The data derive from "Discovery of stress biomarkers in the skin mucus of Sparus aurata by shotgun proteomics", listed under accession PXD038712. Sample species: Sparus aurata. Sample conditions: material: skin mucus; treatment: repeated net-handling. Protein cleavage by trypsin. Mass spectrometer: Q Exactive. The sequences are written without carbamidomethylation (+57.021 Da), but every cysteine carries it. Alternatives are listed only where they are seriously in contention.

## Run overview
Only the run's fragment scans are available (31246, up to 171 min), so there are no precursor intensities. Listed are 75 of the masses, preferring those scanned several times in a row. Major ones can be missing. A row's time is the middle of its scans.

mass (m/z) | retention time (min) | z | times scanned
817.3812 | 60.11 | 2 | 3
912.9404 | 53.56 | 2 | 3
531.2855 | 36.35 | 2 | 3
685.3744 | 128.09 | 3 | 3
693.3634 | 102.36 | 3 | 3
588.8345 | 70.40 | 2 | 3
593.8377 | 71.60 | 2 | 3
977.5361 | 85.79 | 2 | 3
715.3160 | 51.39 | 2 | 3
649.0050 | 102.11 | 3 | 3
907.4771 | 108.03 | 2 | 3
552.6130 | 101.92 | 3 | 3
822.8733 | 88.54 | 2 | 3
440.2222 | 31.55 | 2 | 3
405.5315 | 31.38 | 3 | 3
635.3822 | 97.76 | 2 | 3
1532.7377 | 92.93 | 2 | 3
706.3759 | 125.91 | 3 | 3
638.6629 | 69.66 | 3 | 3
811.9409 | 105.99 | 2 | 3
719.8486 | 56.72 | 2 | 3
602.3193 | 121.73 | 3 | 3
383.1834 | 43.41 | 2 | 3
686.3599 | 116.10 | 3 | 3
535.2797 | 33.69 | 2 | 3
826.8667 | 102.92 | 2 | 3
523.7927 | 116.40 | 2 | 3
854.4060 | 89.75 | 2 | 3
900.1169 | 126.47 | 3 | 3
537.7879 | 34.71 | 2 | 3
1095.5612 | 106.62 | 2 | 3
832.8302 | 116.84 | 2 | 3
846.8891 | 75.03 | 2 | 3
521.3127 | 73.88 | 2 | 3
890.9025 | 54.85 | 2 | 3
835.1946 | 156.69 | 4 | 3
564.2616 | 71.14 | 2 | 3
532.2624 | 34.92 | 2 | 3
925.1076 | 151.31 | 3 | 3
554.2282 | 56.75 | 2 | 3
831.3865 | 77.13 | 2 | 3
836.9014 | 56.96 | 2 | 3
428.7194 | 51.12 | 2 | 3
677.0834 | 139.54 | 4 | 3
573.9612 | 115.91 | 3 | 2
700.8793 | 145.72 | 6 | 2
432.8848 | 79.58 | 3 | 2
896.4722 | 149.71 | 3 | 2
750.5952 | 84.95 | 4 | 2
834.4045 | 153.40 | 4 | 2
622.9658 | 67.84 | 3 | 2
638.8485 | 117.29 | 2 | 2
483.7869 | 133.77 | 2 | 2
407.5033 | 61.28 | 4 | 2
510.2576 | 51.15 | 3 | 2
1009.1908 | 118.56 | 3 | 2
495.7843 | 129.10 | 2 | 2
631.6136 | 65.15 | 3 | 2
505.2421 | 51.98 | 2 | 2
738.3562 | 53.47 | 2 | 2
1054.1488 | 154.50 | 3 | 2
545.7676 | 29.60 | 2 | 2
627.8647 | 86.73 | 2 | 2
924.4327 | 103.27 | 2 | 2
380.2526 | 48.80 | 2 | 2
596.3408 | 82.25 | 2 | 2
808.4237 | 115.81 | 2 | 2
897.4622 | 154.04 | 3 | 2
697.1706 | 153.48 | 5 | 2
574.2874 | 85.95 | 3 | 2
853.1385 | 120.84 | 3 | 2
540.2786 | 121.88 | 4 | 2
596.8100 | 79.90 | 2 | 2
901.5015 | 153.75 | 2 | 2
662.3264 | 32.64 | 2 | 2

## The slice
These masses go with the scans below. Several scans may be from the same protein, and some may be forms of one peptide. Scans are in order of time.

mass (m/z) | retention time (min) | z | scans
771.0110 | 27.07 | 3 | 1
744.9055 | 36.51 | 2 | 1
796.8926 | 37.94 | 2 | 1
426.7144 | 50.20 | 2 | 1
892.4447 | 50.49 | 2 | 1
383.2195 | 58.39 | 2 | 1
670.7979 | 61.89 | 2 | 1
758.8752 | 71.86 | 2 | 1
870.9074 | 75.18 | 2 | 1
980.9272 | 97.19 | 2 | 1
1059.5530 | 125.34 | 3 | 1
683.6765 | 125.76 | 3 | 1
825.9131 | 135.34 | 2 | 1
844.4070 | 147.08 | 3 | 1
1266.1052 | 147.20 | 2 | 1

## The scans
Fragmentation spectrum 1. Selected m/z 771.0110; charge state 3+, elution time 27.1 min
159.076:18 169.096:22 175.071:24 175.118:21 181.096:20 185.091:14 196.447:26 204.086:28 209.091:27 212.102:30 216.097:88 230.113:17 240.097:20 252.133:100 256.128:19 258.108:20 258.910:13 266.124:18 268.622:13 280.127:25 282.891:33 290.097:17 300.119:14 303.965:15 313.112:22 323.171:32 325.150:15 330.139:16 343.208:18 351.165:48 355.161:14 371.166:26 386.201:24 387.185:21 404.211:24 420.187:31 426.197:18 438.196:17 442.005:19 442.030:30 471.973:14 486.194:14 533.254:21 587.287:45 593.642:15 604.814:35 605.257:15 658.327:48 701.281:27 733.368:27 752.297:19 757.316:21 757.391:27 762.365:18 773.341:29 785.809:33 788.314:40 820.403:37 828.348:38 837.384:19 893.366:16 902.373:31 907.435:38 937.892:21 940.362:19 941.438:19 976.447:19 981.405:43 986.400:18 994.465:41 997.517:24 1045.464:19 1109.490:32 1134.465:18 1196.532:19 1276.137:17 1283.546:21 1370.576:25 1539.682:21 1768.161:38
Assignment: SQNPSSTAPASSSDSSSSLEQEK
P(correct): 0.99
From: SET binding factor 2 (SBF2, A0A671WT55)
Assignments: b2 = 216.097; y9 = 994.465; y8 = 907.435; y7 = 820.403; y10 = 1109.490; b8 = 773.341; y6 = 733.368; y13 = 1370.576; y3-H2O = 386.201; y3 = 404.211; b3-NH3 = 313.112; y4 = 533.254; y3-NH3 = 387.185; y12 = 1283.546; b10 = 941.438; y11 = 1196.532; internal PAS = 256.128; y9-H2O = 976.447; internal SSD = 290.097; b3 = 330.139

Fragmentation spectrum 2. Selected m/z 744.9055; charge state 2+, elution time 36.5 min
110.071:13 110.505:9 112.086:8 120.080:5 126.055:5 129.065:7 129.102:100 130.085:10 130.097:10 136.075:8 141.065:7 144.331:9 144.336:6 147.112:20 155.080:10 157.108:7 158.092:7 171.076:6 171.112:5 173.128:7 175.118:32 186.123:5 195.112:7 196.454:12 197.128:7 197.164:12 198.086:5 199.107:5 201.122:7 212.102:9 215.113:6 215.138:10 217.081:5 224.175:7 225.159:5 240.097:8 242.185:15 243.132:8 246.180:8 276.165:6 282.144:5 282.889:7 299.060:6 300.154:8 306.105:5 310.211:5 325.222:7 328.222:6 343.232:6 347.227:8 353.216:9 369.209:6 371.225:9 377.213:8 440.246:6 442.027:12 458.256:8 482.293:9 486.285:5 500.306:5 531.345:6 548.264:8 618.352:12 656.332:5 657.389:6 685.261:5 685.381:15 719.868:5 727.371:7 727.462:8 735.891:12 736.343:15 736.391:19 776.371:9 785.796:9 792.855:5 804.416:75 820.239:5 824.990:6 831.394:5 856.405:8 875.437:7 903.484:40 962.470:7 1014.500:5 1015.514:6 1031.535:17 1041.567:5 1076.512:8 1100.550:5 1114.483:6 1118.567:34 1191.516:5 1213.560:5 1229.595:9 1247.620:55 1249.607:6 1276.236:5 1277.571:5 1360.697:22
Assignment: KLESQVGELQTTR
P(correct): 0.99
From: Early endosome antigen 1 (EEA1, A0A671X967)
Assignments: y7 = 804.416; y11 = 1247.620; y8 = 903.484; y10 = 1118.567; y1 = 175.118; y12 = 1360.697; parent-NH3 2+ = 736.391; y9 = 1031.535; b6 = 685.381; b2 = 242.185; parent-H2O 2+ = 735.891; y5 = 618.352; internal LE-CO = 215.138; b3-H2O = 353.216; b3 = 371.225; y11-H2O = 1229.595; internal LE = 243.132; b4 = 458.256; y3 = 377.213; internal GEL = 300.154; immonium R-NH3 = 112.086; b2-H2O = 224.175; y1-NH3 = 158.092; y1-H2O = 157.108; y2 = 276.165; a3 = 343.232; a6 = 657.389; b4-H2O = 440.246; internal ES = 217.081; y10-H2O = 1100.550; b2-NH3 = 225.159; y9-NH3 = 1014.500; internal GEL-H2O = 282.144
Likely co-fragmented peptide: RQLEEAEEEVTR [z=2] - b5 = 656.332; b6 = 727.371; b7 = 856.405; b10 = 1213.560

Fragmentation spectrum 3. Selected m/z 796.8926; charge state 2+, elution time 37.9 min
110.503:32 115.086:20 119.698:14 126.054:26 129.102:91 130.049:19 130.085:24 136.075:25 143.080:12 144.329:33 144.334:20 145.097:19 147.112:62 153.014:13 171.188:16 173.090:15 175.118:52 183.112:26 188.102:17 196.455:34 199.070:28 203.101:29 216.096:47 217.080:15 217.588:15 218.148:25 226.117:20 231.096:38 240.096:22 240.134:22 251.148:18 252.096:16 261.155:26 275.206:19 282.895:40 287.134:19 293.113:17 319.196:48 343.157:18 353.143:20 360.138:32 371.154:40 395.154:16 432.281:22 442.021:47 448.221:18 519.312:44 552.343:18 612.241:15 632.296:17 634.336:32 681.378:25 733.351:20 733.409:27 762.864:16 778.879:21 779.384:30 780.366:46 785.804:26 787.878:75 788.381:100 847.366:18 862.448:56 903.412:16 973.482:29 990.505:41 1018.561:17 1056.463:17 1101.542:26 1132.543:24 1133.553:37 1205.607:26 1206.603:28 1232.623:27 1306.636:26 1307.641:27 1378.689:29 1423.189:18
Assignment: QSATSQQEVDSLTAK
P(correct): 0.99
From: FYVE and coiled-coil domain autophagy adaptor 1 (FYCO1, A0A671VCK0)
Assignments: parent-NH3 2+ = 788.381; y1-H2O = 129.102; parent-H2O 2+ = 787.878; y1 = 147.112; y8 = 862.448; y3 = 319.196; b2 = 216.096; y5 = 519.312; y9 = 990.505; b4-NH3 = 371.154; y6 = 634.336; y9-NH3 = 973.482; b2-NH3 = 199.070; y11 13C = 1206.603; y7 = 733.409; y12 13C = 1307.641; y10-NH3 = 1101.542; y12 = 1306.636; y11 = 1205.607; y2 = 218.148; y1-NH3 = 130.085; y4 = 432.281; b3 = 287.134; b10-H2O = 1056.463; a2 = 188.102

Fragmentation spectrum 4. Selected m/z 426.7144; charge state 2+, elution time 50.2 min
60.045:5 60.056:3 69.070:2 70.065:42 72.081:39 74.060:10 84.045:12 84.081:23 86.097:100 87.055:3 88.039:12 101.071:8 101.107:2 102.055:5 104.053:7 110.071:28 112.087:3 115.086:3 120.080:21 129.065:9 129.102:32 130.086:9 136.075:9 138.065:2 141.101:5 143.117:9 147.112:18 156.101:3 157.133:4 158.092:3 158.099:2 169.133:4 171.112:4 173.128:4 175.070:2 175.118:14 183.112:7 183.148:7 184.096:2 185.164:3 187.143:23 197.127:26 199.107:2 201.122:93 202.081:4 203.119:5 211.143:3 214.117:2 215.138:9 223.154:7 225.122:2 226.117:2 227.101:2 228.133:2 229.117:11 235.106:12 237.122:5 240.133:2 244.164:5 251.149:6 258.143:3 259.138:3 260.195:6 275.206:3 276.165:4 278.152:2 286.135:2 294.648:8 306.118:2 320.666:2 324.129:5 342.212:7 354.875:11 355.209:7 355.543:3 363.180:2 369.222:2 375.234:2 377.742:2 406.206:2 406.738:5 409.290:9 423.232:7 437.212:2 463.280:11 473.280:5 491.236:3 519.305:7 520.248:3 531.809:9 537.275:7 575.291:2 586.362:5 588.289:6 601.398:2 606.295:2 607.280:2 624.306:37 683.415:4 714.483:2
Assignment: DLSNFTR
P(correct): 0.85
From: Bryoporin-like (LOC115574957, A0A671XS76)
Assignments: immonium L/I = 86.097; a2 = 201.122; y5 = 624.306; immonium F = 120.080; y1 = 175.118; a1 = 88.039; b2 = 229.117; immonium T = 74.060; y3 = 423.232; y4 = 537.275; immonium S = 60.045; y2 = 276.165; y1-NH3 = 158.092; y2-NH3 = 259.138; immonium R-NH3 = 112.087; immonium N = 87.055; y4-NH3 = 520.248; y5-NH3 = 607.280; y3-NH3 = 406.206; y5-H2O = 606.295

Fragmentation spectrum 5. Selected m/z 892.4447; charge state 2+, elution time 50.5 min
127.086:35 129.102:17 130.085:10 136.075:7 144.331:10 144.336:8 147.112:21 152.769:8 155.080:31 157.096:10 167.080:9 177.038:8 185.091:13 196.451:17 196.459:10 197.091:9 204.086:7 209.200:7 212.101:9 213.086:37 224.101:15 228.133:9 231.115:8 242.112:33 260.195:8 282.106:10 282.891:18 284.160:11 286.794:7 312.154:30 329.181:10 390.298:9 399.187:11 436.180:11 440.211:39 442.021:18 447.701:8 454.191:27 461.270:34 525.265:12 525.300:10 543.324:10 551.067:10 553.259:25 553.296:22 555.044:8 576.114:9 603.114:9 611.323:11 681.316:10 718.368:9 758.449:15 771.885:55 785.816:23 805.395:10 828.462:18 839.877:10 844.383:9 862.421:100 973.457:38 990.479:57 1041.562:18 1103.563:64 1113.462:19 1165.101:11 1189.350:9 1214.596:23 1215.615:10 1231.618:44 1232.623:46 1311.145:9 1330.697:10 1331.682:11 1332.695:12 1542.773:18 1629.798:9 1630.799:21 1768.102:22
Assignment: GPSPDVQIQGSQEGGSLK
P(correct): 0.99
From: Integrator complex subunit 10 (INTS10, A0A671X4J5)
Assignments: y9 = 862.421; y11 = 1103.563; y10 = 990.479; y15 2+ = 771.885; y12 13C = 1232.623; y12 = 1231.618; internal PDVQ = 440.211; y10-NH3 = 973.457; internal PD = 213.086; a2 = 127.086; y5 = 461.270; b3 = 242.112; b2 = 155.080; internal PDV = 312.154; b5 = 454.191; b6 = 553.259; y12-NH3 = 1214.596; internal PDVQI = 553.296; y1 = 147.112; y15 = 1542.773; y1-H2O = 129.102; b3-H2O = 224.101; internal PS = 185.091; a6 = 525.265; internal SPDV = 399.187; b5-H2O = 436.180; y1-NH3 = 130.085; b7 = 681.316; y13 = 1330.697; y8 = 805.395; internal PS-CO = 157.096; y16 = 1629.798; internal PS-H2O = 167.080; internal VQ = 228.133; y7 = 718.368; y2 = 260.195

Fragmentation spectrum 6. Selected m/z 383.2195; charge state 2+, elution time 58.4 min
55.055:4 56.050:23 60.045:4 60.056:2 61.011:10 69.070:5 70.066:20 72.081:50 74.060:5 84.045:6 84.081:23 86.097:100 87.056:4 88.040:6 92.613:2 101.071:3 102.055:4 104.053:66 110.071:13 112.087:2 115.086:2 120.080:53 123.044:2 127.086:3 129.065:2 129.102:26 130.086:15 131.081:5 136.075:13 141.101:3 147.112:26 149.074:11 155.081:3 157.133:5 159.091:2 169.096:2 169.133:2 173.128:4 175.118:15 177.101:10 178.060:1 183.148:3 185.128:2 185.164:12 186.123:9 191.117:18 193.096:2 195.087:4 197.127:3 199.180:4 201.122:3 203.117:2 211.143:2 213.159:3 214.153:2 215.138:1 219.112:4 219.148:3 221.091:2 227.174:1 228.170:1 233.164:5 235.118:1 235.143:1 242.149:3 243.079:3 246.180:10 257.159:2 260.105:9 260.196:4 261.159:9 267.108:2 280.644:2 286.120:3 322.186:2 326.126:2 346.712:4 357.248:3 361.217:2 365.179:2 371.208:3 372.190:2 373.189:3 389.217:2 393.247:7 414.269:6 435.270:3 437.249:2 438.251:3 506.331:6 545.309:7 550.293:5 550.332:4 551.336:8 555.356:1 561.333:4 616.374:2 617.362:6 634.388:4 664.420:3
Assignment: unassigned

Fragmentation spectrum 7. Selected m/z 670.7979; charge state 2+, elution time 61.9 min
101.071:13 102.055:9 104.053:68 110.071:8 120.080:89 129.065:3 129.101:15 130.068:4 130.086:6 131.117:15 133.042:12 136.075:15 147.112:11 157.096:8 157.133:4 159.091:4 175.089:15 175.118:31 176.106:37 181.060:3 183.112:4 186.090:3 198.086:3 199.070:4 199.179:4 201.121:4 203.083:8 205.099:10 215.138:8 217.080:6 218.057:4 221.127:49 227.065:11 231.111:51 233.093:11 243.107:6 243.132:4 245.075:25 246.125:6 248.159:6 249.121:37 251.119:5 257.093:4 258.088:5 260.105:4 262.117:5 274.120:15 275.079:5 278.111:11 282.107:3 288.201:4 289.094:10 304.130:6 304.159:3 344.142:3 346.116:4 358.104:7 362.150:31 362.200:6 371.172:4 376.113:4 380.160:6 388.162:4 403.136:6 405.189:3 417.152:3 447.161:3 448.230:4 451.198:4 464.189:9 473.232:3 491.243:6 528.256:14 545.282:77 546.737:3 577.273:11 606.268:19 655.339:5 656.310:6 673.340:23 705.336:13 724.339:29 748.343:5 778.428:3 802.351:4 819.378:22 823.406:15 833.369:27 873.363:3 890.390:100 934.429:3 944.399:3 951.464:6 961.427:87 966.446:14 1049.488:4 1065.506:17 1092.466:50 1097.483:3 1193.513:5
Assignment: FTMAGCQPCIR
P(correct): 0.99
From: Thioredoxin-like 1 (TXNL1, A0A671V7N9)
Assignments: y7 = 890.390; immonium F = 120.080; y8 = 961.427; y4 = 545.282; immonium M = 104.053; b2-H2O = 231.111; y9 = 1092.466; a2 = 221.127; b2 = 249.121; b3-H2O = 362.150; y1 = 175.118; y6 = 833.369; y5 = 673.340; internal CI = 274.120; internal MA-CO = 175.089; y4-NH3 = 528.256; immonium Q = 101.071; immonium C(cam) = 133.042; internal TM = 233.093; internal TM-CO = 205.099; internal CQ = 289.094; internal MA = 203.083; b3 = 380.160; internal TMA = 304.130; y5-NH3 = 656.310; internal CI-CO = 246.125; y10 = 1193.513; internal PC = 258.088; internal MAG = 260.105; y2 = 288.201; b4 = 451.198; internal GC = 218.057; internal GCQ = 346.116; internal PCI = 371.172; y3 = 448.230; y9 2+ = 546.737; internal AG = 129.065; internal AGCQ = 417.152; y8-NH3 = 944.399; y7-NH3 = 873.363
Likely co-fragmented peptide: EDMFNVDENTK [z=2] - y1 = 147.112; b2 = 245.075; y2 = 248.159; y3 = 362.200; b3 = 376.113; y4 = 491.243; y5 = 606.268; y6 = 705.336; y7 = 819.378; y8 = 966.446; y9 = 1097.483

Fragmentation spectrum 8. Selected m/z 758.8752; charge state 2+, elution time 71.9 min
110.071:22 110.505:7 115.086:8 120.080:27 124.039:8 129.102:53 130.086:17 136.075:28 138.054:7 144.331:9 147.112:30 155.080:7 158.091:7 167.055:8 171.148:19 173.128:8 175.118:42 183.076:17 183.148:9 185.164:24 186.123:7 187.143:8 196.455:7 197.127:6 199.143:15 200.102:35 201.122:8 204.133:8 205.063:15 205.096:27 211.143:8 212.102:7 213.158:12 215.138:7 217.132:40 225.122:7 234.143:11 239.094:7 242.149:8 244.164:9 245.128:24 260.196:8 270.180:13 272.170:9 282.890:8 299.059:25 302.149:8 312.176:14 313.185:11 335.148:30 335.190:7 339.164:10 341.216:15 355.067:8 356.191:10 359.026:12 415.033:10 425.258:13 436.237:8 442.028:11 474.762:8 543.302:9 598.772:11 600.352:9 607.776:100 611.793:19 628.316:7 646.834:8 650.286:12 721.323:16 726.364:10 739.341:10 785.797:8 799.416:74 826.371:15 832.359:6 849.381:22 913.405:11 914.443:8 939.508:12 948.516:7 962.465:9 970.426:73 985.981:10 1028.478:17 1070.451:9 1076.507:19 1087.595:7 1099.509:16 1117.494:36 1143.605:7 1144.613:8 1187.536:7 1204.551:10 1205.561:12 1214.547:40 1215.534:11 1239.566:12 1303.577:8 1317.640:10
Assignment: AQLQNLQASLDCR
P(correct): 0.90
From: FYVE and coiled-coil domain autophagy adaptor 1 (FYCO1, A0A671VCK0)
Assignments: y1 = 175.118; b2 = 200.102; y2 = 335.148; y7 = 849.381; y9 = 1076.507; b2-NH3 = 183.076; y6 = 721.323; y5 = 650.286; y10 13C = 1205.561; b3 = 313.185; y11 = 1317.640; y10 = 1204.551; y8 = 962.465; y1-NH3 = 158.091; y10-NH3 = 1187.536; y7-NH3 = 832.359

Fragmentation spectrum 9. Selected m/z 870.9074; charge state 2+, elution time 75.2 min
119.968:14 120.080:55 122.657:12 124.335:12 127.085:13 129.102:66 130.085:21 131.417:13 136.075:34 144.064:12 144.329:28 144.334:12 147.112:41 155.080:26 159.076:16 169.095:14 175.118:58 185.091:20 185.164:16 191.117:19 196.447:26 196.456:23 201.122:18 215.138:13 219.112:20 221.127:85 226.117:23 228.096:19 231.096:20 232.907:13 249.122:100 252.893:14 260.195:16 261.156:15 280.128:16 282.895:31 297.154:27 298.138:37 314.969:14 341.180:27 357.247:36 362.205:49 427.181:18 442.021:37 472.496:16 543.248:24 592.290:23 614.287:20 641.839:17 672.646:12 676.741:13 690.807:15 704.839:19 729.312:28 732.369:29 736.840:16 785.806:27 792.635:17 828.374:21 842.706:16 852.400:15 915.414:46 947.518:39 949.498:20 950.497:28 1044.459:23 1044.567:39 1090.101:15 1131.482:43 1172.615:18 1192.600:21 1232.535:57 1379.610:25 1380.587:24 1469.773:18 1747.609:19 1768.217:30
Assignment: TFLFTSESVGEGHSDK
P(correct): 0.99
From: S-adenosylmethionine synthase (mat2al, A0A671WKB1)
Assignments: b2 = 249.122; a2 = 221.127; y1-H2O = 129.102; y12 = 1232.535; immonium F = 120.080; b3 = 362.205; y9 = 915.414; y11 = 1131.482; y1 = 147.112; y7 = 729.312; y13 = 1379.610; y5 = 543.248; y10 = 1044.459; y8 = 828.374; y1-NH3 = 130.085

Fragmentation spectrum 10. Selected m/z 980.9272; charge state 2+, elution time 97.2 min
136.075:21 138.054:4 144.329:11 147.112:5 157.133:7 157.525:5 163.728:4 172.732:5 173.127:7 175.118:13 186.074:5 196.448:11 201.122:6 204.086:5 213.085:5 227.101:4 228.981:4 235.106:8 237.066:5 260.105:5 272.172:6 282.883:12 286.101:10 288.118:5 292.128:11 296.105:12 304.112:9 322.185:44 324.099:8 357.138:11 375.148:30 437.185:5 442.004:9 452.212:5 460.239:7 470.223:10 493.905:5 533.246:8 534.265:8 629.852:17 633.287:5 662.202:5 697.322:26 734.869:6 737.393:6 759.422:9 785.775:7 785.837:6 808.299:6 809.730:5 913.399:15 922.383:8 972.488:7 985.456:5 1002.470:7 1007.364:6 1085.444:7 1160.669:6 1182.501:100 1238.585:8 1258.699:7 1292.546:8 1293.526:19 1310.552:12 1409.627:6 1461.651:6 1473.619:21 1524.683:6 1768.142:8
Assignment: SSEALYQPGDTDYPDFR
P(correct): 0.99
From: RNA binding motif protein 12Bb (RBM12B, A0A671WN43)
Assignments: y10 = 1182.501; y2 = 322.185; b4 = 375.148; y5 = 697.322; y12 = 1473.619; immonium Y = 136.075; y11-NH3 = 1293.526; y7 = 913.399; y1 = 175.118; y11 = 1310.552; internal YQ = 292.128; b4-H2O = 357.138; b5-H2O = 470.223; b3-H2O = 286.101; b3 = 304.112; y4 = 534.265; y11-H2O = 1292.546; y9 = 1085.444; internal SEA = 288.118; b6-H2O = 633.287; internal PD = 213.085

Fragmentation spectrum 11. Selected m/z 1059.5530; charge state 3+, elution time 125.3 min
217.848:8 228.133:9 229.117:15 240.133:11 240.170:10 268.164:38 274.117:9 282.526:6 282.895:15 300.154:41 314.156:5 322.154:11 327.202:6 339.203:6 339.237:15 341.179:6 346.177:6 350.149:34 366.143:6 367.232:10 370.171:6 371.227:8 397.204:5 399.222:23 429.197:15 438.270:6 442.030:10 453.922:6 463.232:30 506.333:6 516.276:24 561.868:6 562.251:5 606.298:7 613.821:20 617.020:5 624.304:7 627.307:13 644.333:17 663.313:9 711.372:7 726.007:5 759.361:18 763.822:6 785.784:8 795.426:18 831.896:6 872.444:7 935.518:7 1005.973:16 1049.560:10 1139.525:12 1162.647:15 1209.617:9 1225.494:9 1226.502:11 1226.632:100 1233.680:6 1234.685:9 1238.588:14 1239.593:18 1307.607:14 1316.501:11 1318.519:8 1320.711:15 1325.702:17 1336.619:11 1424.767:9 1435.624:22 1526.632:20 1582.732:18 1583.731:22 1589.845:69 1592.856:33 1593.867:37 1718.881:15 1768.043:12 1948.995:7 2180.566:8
Assignment: unidentified
Part of the spectrum fits: AVEVEPTASALNTNDVFVLK [z=2] - b3 = 300.154; b4 = 399.222; y4 = 506.333; y8 = 935.518; y9 = 1049.560; y10 = 1162.647; y11 = 1233.680; y12 = 1320.711; y15 = 1589.845

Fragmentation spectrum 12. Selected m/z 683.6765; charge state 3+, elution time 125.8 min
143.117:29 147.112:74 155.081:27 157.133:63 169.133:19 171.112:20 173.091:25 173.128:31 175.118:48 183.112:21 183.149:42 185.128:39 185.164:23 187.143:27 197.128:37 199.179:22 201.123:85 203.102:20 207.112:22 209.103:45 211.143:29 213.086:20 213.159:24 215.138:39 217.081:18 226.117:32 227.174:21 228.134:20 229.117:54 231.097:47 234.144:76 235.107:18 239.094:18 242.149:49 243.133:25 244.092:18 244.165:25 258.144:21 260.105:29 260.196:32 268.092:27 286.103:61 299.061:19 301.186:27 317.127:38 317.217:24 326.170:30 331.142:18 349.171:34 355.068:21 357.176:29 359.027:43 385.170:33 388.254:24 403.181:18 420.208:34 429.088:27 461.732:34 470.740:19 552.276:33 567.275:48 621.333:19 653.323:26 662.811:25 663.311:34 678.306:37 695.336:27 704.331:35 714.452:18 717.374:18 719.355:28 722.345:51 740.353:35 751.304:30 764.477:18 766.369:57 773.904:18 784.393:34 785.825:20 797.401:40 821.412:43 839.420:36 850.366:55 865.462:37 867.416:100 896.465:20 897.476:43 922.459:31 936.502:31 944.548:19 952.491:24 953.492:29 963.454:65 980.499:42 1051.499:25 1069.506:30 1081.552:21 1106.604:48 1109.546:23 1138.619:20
Assignment: AHTLETSVTELTAQFADSK
P(correct): 0.99
From: Early endosome antigen 1 (EEA1, A0A671X967)
Assignments: y8 = 867.416; y2 = 234.144; y1 = 147.112; y7 = 766.369; b7-H2O = 722.345; y5 = 567.275; b2 = 209.103; b8-H2O = 821.412; y9 = 980.499; y6-NH3 = 678.306; b8 = 839.420; b7 = 740.353; y3 = 349.171; y4 = 420.208; b9-H2O 2+ = 461.732; b5 = 552.276; b9-H2O = 922.459; b10 = 1069.506; y6 = 695.336; b6 = 653.323; b10-H2O = 1051.499; y10 = 1109.546; b9 2+ = 470.740; y4-NH3 = 403.181

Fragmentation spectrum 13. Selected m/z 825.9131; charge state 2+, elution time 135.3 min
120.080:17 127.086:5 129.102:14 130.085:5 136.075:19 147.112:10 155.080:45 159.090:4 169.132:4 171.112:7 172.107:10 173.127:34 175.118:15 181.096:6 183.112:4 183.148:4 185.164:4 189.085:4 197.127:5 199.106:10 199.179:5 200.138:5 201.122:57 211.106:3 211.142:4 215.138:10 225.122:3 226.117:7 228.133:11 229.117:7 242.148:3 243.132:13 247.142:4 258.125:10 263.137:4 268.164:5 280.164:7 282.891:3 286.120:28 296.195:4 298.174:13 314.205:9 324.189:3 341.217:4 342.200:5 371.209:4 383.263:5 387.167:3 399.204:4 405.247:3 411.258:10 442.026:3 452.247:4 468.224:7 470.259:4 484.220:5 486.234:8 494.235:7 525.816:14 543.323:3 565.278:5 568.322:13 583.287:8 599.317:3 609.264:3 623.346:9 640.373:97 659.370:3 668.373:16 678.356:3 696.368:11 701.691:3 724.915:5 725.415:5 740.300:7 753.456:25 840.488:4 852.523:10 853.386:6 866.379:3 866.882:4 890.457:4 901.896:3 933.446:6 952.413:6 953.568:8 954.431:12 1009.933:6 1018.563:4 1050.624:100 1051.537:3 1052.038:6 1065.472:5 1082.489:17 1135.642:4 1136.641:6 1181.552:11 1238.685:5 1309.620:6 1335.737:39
Assignment: ELVQVQTLMDSMTR
P(correct): 0.90
From: Early endosome antigen 1 (EEA1, A0A671X967)
Assignments: y9 = 1082.489; y1 = 175.118; b2 = 243.132; y8 = 954.431; y10 = 1181.552; a2 = 215.138; a3 = 314.205; y4 = 494.235; y6 = 740.300; y11 = 1309.620; y7 = 853.386; y9-NH3 = 1065.472; b3 = 342.200; b4-H2O = 452.247; b4 = 470.259; b3-H2O = 324.189; y5 = 609.264; b2-H2O = 225.122
Likely co-fragmented peptide: TVIPGMPTVIPPGLTR [z=2] - b2 = 201.122; b4 = 411.258; y5 = 543.323; b6 = 599.317; y6 = 640.373; b7 = 696.368; y7 = 753.456; y8 = 852.523; y9 = 953.568; y10 = 1050.624; y12 = 1238.685; y13 = 1335.737

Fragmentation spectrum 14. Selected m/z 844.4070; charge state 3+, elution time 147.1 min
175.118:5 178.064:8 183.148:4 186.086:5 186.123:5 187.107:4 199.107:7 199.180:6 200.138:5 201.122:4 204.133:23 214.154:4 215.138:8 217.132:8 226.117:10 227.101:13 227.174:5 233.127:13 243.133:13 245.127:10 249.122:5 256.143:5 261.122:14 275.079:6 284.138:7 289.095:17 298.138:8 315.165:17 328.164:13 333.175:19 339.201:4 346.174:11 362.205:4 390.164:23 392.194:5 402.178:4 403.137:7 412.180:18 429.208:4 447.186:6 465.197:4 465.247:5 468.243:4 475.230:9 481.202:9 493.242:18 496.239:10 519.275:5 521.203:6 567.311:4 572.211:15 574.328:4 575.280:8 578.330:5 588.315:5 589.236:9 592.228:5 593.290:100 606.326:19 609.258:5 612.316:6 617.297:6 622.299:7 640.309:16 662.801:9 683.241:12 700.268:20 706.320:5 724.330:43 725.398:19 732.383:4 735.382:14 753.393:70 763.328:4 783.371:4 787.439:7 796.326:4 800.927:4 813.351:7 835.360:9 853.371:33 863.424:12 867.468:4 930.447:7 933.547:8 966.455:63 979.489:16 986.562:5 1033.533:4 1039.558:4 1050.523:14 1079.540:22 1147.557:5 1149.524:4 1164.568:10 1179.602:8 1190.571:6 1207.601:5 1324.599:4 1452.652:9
Assignment: FPFTFIPEANCQILEMPYEGK
P(correct): 0.98
From: Leukocyte elastase inhibitor (LOC115569725, A0A671Z3A1)
Assignments: y5 = 593.290; b6 = 753.393; y8 = 966.455; y6 = 724.330; y7 = 853.371; y2 = 204.133; internal PYE = 390.164; y9 = 1079.540; internal PEANCQ = 700.268; a6 = 725.398; internal PFTFI = 606.326; y3 = 333.175; b4 = 493.242; internal PEAN = 412.180; y3-H2O = 315.165; internal CQ = 289.095; b8 = 979.489; b5 = 640.309; internal PEANC = 572.211; internal PY = 261.122; b6-H2O = 735.382; b9 = 1050.523; internal PE = 227.101; internal LE = 243.133; internal PFT-H2O = 328.164; internal PY-CO = 233.127; internal PFT = 346.174; y4 = 496.239; b10 = 1164.568; b2 = 245.127; y7-H2O = 835.360; b4-H2O = 475.230; b12 = 1452.652; a2 = 217.132; internal PEA = 298.138; y5-H2O = 575.280; internal LE-CO = 215.138; b5-H2O = 622.299; internal PE-CO = 199.107; internal NCQ = 403.137; internal EMPY = 521.203; y10-NH3 = 1190.571; internal NC = 275.079; internal PYEG = 447.186; internal IL-CO = 199.180; a5 = 612.316; internal AN = 186.086; a4 = 465.247; internal IL = 227.174; y6-H2O = 706.320; b3 = 392.194; y2-H2O = 186.123; internal FT = 249.122; y10 = 1207.601; b11 = 1324.599; internal TFI = 362.205; y2-NH3 = 187.107; internal CQI = 402.178

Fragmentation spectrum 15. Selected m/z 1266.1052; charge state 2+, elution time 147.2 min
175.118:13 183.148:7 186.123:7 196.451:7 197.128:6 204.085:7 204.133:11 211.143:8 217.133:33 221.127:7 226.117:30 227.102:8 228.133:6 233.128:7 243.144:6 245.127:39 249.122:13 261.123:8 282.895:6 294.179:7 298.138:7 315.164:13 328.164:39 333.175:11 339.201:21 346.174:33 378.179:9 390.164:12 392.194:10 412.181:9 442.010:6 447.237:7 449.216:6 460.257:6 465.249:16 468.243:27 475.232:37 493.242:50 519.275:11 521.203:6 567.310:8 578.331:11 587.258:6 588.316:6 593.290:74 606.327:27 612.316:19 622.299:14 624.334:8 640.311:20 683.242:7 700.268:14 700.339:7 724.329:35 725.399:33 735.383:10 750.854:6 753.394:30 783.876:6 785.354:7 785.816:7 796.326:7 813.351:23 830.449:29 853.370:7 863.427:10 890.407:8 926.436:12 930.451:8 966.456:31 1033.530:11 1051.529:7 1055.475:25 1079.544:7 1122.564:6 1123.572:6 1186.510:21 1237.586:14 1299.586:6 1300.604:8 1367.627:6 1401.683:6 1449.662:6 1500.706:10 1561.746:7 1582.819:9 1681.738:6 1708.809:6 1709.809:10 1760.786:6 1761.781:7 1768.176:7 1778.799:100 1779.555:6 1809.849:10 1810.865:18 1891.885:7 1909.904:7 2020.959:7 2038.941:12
Same neutral mass as scan 14, in a different charge state and at about the same time. Shared peaks include scan 14's b6, y2, y3, y5, y6, y7, y8 and y9.
Assignment: FPFTFIPEANCQILEMPYEGK
P(correct): 0.99
From: Leukocyte elastase inhibitor (LOC115569725, A0A671Z3A1)
Assignments: y15 = 1778.799; y5 = 593.290; b4 = 493.242; b2 = 245.127; internal PFT-H2O = 328.164; b4-H2O = 475.232; y6 = 724.329; a2 = 217.133; a6 = 725.399; internal PFT = 346.174; y8 = 966.456; b6 = 753.394; internal PFTFI = 606.327; b5 = 640.311; a5 = 612.316; a4 = 465.249; internal PEANCQ = 700.268; b5-H2O = 622.299; y3-H2O = 315.164; internal FT = 249.122; y17 = 2038.941; internal PYE = 390.164; y2 = 204.133; y3 = 333.175; b3 = 392.194; b6-H2O = 735.383; internal PEAN = 412.181; internal PE = 227.102; internal IP = 211.143; internal PY = 261.123; y15-NH3 = 1761.781; internal FT-CO = 221.127; y2-H2O = 186.123; y16 = 1891.885; y7 = 853.370; internal PEA = 298.138; y9 = 1079.544; internal IP-CO = 183.148; internal PY-CO = 233.128; y14 = 1681.738; y15-H2O = 1760.786; y11 = 1367.627; internal EMPY = 521.203

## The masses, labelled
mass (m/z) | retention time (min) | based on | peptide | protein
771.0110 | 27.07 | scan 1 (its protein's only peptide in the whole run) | SQNPSSTAPASSSDSSSSLEQEK | SBF2 (rests on one peptide)
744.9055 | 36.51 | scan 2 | KLESQVGELQTTR | EEA1
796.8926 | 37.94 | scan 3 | QSATSQQEVDSLTAK | FYCO1
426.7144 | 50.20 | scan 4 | DLSNFTR | Bryoporin-like (A0A671XS76)
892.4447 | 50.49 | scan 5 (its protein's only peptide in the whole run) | GPSPDVQIQGSQEGGSLK | INTS10 (rests on one peptide)
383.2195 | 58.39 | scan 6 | unassigned | -
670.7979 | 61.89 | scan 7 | FTMAGCQPCIR | TXNL1
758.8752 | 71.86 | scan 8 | AQLQNLQASLDCR | FYCO1
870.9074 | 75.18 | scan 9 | TFLFTSESVGEGHSDK | mat2al
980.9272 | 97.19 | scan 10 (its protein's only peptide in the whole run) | SSEALYQPGDTDYPDFR | RBM12B (rests on one peptide)
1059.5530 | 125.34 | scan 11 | unassigned | -
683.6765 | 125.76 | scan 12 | AHTLETSVTELTAQFADSK | EEA1
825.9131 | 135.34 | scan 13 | ELVQVQTLMDSMTR | EEA1
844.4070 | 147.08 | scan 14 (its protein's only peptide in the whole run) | FPFTFIPEANCQILEMPYEGK | Leukocyte elastase inhibitor (A0A671Z3A1) (rests on one peptide)
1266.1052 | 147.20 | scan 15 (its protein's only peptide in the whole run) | FPFTFIPEANCQILEMPYEGK | Leukocyte elastase inhibitor (A0A671Z3A1) (rests on one peptide)

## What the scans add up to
- Scans 2, 12 and 13: 3 peptides of Early endosome antigen 1 (EEA1, A0A671X967). These scans cover residues 213-226, 605-623 and 723-735 of its 1400 residues.
- Scans 3 and 8: 2 peptides of FYVE and coiled-coil domain autophagy adaptor 1 (FYCO1, A0A671VCK0). These scans cover residues 457-469 and 676-690 of its 1485 residues.